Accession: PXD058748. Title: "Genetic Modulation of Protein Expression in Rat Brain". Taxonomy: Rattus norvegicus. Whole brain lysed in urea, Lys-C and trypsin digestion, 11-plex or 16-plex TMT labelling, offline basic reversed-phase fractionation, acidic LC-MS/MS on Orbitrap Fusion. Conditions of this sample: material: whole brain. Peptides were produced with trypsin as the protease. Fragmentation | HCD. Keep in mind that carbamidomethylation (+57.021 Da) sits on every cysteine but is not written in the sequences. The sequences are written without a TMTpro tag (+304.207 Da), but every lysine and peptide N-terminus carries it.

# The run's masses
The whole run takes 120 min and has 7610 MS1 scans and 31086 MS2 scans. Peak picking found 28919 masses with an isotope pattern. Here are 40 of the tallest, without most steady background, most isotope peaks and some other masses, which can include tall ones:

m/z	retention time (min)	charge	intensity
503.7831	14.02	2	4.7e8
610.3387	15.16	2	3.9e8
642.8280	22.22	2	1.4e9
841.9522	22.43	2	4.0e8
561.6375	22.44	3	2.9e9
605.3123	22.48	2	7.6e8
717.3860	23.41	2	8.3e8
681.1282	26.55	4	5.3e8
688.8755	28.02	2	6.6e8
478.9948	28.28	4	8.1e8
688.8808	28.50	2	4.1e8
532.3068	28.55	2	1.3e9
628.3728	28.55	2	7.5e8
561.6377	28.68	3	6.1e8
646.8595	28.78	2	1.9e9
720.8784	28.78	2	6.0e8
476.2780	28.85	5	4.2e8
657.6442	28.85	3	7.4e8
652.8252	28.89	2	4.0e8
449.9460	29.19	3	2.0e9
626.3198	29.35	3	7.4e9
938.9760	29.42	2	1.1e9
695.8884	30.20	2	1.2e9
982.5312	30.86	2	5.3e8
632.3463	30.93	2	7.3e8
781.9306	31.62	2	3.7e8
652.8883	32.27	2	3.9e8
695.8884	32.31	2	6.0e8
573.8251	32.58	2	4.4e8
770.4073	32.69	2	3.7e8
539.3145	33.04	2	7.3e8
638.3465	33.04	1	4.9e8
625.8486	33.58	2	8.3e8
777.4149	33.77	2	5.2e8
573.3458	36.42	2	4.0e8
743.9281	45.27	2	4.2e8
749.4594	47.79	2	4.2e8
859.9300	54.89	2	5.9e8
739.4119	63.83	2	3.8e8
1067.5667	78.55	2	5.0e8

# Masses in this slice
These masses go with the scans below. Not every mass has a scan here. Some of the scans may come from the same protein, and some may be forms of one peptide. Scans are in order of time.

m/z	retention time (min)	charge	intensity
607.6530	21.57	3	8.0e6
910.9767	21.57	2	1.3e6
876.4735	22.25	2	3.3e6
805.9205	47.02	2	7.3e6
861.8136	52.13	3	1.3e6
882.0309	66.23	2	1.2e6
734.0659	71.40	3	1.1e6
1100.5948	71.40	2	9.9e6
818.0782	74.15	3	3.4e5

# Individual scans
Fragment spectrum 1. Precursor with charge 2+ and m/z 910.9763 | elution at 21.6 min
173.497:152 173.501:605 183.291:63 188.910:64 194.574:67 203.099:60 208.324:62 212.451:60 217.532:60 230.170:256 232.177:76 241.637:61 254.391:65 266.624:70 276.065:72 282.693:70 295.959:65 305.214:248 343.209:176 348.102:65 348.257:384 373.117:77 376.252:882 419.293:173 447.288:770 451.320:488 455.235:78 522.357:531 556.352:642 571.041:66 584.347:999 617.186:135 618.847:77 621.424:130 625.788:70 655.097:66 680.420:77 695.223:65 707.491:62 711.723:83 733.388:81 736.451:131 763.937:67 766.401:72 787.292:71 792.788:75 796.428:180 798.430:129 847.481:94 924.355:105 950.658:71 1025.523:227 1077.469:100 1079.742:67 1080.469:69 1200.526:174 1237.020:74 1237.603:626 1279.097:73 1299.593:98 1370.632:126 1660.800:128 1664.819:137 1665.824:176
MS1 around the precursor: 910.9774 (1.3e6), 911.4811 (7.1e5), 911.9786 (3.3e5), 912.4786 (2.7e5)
Top candidate: AAHPDCEDVAK
Confidence: very strong, 99%
Other candidates: none
Peak identities: y1 +K (451.320); y2 +A (522.357); y3 +V (621.424); y4 +D (736.451); y6 +CE (1025.523); y8 +PD (1237.603); b1 +A (376.252); b2 +A (447.288); b3 +H (584.347); b5 +PD (796.428); b8 +CED (1200.526); b9 +V (1299.593); b10 +A (1370.632); y5-H2O (847.481); a1 (348.257); a2 (419.293); a3 (556.352); DC internal (276.065); PDC internal (373.117); PDCED internal (617.186); intact tag (305.214)

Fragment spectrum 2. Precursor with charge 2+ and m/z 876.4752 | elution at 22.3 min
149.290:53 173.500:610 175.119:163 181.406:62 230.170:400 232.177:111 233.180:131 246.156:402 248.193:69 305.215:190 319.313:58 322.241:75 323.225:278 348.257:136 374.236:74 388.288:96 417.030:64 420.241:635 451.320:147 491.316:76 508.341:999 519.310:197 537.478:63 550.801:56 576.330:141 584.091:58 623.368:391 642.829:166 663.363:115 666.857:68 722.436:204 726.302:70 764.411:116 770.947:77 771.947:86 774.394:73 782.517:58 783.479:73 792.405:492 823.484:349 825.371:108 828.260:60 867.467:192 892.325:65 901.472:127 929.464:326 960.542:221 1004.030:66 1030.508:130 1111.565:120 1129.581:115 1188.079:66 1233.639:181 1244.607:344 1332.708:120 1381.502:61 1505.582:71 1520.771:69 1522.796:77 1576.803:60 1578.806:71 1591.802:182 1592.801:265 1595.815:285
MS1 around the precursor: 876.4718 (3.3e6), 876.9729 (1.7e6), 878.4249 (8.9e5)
Top candidate: DVGSEHTVDGK
Confidence: very strong, 99%
Other candidates: none
Peak identities: y1 +K (451.320); y2 +G (508.341); y3 +D (623.368); y4 +V (722.436); y5 +T (823.484); y6 +H (960.542); y9 +GSE (1233.639); y10 +V (1332.708); y10++ (666.857); b1 +D (420.241); b2 +V (519.310); b3 +G (576.330); b4 +S (663.363); b5 +E (792.405); b6 +H (929.464); b7 +T (1030.508); b8 +V (1129.581); b9 +D (1244.607); b5-H2O (774.394); b8-H2O (1111.565); a2 (491.316); a5 (764.411); a6 (901.472); parent-H2O++ (867.467); intact tag (305.215)

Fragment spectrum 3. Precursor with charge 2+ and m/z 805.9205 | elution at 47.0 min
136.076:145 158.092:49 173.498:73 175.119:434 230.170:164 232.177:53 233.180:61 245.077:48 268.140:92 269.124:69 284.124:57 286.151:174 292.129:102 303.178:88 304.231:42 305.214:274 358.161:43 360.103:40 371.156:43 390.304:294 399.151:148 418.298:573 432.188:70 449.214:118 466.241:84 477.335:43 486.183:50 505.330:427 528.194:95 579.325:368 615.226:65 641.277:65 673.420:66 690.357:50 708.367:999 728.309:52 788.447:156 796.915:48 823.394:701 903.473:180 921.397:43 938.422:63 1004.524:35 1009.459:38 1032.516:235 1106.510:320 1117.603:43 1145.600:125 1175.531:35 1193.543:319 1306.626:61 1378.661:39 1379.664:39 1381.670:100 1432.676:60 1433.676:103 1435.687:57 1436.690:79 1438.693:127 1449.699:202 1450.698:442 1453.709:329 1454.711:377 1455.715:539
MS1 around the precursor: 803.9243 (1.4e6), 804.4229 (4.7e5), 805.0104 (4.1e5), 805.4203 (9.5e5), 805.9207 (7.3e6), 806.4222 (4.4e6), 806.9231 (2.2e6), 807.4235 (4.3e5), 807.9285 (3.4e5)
Top candidate: LSPADDELYQR
Confidence: very strong, 99%
Other candidates: none
Peak identities: y1 +R (175.119); y2 +Q (303.178); y3 +Y (466.241); y4 +L (579.325); y5 +E (708.367); y6 +D (823.394); y7 +D (938.422); y8 +A (1009.459); y9 +P (1106.510); y10 +S (1193.543); b1 +L (418.298); b2 +S (505.330); b4 +PA (673.420); b5 +D (788.447); b6 +D (903.473); b7 +E (1032.516); b8 +L (1145.600); y1-NH3 (158.092); y2-NH3 (286.151); y3-NH3 (449.214); y5-H2O (690.357); y7-NH3 (921.397); y10-H2O (1175.531); a1 (390.304); a2 (477.335); a7 (1004.524); a8 (1117.603); parent-H2O++ (796.915); DE internal (245.077); PAD internal (284.124); YQ internal (292.129); DEL internal (358.161); DDE internal (360.103); SPAD internal (371.156); PADD internal (399.151); PADDE internal (528.194); PADDEL internal (641.277); Imm-Y (136.076); intact tag (305.214)

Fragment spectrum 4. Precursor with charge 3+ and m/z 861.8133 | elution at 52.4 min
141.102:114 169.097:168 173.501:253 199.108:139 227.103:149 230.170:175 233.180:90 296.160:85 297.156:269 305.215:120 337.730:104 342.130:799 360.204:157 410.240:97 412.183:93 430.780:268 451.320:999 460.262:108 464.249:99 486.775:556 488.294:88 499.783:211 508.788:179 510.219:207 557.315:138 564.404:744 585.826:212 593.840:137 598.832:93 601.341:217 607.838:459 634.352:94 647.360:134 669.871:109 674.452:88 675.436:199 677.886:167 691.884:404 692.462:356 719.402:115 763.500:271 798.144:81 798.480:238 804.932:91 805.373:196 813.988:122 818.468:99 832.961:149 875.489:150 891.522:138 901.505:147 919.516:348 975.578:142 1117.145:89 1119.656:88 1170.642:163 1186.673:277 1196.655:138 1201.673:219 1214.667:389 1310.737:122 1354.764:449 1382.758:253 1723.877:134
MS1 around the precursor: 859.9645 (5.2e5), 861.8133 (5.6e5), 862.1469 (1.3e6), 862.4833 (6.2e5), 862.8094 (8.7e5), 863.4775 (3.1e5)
Top candidate: REEVTPPTPAPEDPAQLK
Confidence: very strong, 99%
Other candidates: none
Peak identities: y1 +K (451.320); y2 +L (564.404); y3 +Q (692.462); y4 +A (763.500); y5++ +P (430.780); y6 +D (975.578); y6++ (488.294); y8 +PE (1201.673); y8++ (601.341); y13++ (832.961); b3 +REE (719.402); b3++ (360.204); b4 +V (818.468); b5 +T (919.516); b5++ (460.262); b6++ +P (508.788); b7++ +P (557.315); b8 +T (1214.667); b8++ (607.838); b10 +PA (1382.758); b10++ (691.884); b12++ +PE (804.932); b13 +D (1723.877); y3-H2O (674.452); y3-NH3 (675.436); b5-H2O (901.505); b6-H2O++ (499.783); b8-H2O (1196.655); b8-H2O++ (598.832); b9-H2O++ (647.360); a5 (891.522); a8 (1186.673); a10 (1354.764); PA-CO internal (141.102); PA internal (169.097); TP internal (199.108); PE internal (227.103); TPP internal (296.160); PAQ internal (297.156); PED internal (342.130); PAQL internal (410.240); DPAQ internal (412.183); PPTPA internal (464.249); PAPED internal (510.219); intact tag (305.215)

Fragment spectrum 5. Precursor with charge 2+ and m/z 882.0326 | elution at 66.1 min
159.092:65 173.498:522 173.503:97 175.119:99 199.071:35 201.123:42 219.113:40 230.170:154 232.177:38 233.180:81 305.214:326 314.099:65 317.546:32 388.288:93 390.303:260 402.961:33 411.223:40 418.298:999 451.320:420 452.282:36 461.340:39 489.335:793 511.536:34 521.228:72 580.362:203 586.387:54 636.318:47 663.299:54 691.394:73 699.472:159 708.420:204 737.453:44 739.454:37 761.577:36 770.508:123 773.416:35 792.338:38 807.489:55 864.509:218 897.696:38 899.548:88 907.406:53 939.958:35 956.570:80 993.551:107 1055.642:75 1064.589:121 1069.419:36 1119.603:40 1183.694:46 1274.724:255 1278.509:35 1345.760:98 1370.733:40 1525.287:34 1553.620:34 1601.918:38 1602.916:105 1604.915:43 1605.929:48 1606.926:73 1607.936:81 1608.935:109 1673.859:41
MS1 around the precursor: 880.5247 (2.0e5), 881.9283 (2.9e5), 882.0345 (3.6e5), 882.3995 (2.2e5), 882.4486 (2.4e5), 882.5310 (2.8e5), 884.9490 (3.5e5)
Top candidate: LAPLAEGVQEK
Confidence: very strong, 99%
Other candidates: none
Peak identities: y1 +K (451.320); y2 +E (580.362); y3 +Q (708.420); y4 +V (807.489); y5 +G (864.509); y6 +E (993.551); y7 +A (1064.589); y9 +PL (1274.724); y10 +A (1345.760); b1 +L (418.298); b2 +A (489.335); b3 +P (586.387); b4 +L (699.472); b5 +A (770.508); b6 +E (899.548); b7 +G (956.570); b8 +V (1055.642); b9 +Q (1183.694); y3-NH3 (691.394); a1 (390.303); a2 (461.340); PLAE internal (411.223); intact tag (305.214)

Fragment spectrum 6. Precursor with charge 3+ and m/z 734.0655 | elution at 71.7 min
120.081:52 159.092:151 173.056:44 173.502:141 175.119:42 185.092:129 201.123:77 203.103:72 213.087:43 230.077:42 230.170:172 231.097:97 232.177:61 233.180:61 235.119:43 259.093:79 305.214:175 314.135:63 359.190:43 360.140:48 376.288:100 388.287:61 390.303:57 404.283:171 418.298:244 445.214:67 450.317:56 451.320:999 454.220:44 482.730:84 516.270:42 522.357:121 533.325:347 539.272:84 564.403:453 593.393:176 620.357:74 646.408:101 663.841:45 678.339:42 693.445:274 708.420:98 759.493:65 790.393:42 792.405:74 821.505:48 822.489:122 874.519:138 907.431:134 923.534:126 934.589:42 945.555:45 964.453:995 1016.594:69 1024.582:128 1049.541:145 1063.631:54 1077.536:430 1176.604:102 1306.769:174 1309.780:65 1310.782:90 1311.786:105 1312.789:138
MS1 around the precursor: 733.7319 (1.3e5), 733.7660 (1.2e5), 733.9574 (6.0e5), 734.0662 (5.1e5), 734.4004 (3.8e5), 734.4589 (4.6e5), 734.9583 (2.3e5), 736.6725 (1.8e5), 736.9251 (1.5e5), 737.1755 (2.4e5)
Top candidate: IDSDGDGLVTTEELK
Confidence: very strong, 99%
Other candidates: none
Peak identities: y1 +K (451.320); y2 +L (564.403); y3 +E (693.445); y4 +E (822.489); y5 +T (923.534); y6 +T (1024.582); b1 +I (418.298); b2 +D (533.325); b3 +S (620.357); b5 +DG (792.405); b6 +D (907.431); b7 +G (964.453); b8 +L (1077.536); b9 +V (1176.604); a1 (390.303); a8 (1049.541); DG internal (173.056); TT-H2O internal (185.092); VT internal (201.123); TT internal (203.103); TE-H2O internal (213.087); GDG internal (230.077); TE internal (231.097); EE internal (259.093); TEE internal (360.140); intact tag (305.214)
Apparently also in the isolation window: VELLDAAK, 2+, precursor 733.96. Ions: y2 (522.357); y3 (593.393); b3 (646.408); y4 (708.420); b4 (759.493); y5 (821.505); b5 (874.519); y6 (934.589); b6 (945.555); b7 (1016.594); y7 (1063.631)

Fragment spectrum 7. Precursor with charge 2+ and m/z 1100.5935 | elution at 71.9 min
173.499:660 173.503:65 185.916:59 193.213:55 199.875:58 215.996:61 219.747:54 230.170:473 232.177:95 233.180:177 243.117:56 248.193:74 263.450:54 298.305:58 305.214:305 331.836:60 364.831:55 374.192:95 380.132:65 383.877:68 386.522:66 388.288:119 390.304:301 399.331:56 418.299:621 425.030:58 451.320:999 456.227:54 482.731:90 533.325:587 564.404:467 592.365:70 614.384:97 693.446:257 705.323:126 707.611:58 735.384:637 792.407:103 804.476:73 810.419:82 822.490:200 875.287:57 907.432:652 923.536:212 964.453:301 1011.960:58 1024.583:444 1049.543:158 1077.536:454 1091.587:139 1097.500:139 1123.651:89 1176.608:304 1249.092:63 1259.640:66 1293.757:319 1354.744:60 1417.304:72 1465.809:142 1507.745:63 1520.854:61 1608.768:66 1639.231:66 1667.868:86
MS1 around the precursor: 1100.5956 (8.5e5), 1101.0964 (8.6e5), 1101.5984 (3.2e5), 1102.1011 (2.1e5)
The same neutral mass as scan 6, in a different charge state and at about the same time. Recurring here: scan 6's b8, b9, y1, y2, y3, y4, y5 and y6.
Top candidate: IDSDGDGLVTTEELK
Confidence: very strong, 99%
Other candidates: none
Peak identities: y1 +K (451.320); y2 +L (564.404); y3 +E (693.446); y4 +E (822.490); y5 +T (923.536); y6 +T (1024.583); y7 +V (1123.651); y9 +GL (1293.757); y11 +GD (1465.809); y13 +SD (1667.868); b1 +I (418.299); b2 +D (533.325); b4 +SD (735.384); b5 +G (792.407); b6 +D (907.432); b7 +G (964.453); b8 +L (1077.536); b9 +V (1176.608); b12 +TTE (1507.745); y4-H2O (804.476); b10-H2O (1259.640); a1 (390.304); a3 (592.365); a8 (1049.543); parent-H2O++ (1091.587); intact tag (305.214)

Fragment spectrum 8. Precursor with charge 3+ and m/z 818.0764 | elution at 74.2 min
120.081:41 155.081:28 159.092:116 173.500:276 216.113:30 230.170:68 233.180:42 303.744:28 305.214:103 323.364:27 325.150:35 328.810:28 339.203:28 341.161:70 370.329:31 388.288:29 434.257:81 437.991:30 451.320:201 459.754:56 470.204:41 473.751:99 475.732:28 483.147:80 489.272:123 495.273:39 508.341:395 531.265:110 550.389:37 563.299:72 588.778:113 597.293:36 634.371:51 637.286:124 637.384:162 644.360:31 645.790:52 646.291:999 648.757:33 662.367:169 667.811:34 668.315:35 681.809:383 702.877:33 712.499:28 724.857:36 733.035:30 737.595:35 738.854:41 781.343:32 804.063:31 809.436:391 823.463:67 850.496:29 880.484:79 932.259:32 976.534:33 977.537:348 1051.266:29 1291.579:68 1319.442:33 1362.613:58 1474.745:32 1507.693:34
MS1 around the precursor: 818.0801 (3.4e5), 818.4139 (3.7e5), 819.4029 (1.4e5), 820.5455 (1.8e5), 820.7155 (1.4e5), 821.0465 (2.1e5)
Top candidate: EEVFHDDDAIPGWEGK
Confidence: very strong, 99%
Other candidates: none
Peak identities: y1 +K (451.320); y2 +G (508.341); y3 +E (637.384); y4 +W (823.463); y5 +G (880.484); y6 +P (977.537); y6++ (489.272); b1 +E (434.257); b2 +E (563.299); b3 +V (662.367); b4 +F (809.436); b5++ +H (473.751); b6++ +D (531.265); b7++ +D (588.778); b8 +D (1291.579); b8++ (646.291); b9 +A (1362.613); b9++ (681.809); b3-H2O (644.360); b8-H2O++ (637.286); a3 (634.371); PG internal (155.081); AIPG internal (339.203); PGW internal (341.161); PGWE internal (470.204); HDDD internal (483.147); Imm-F (120.081); Imm-W (159.092); intact tag (305.214)

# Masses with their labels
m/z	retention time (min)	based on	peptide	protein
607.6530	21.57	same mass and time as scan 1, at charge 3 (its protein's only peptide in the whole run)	AAHPDCEDVAK	Armc6 (rests on one peptide)
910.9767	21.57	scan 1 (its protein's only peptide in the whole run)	AAHPDCEDVAK	Armc6 (rests on one peptide)
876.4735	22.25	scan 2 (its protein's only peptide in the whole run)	DVGSEHTVDGK	Car7 (rests on one peptide)
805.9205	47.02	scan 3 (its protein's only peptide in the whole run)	LSPADDELYQR	Ndufaf3 (rests on one peptide)
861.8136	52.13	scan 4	REEVTPPTPAPEDPAQLK	Mtdh
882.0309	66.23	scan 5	LAPLAEGVQEK	Apoa4
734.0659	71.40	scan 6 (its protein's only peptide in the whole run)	IDSDGDGLVTTEELK	Rcn1 (rests on one peptide)
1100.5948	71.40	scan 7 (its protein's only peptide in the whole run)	IDSDGDGLVTTEELK	Rcn1 (rests on one peptide)
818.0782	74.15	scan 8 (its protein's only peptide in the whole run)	EEVFHDDDAIPGWEGK	Dixdc1 (rests on one peptide)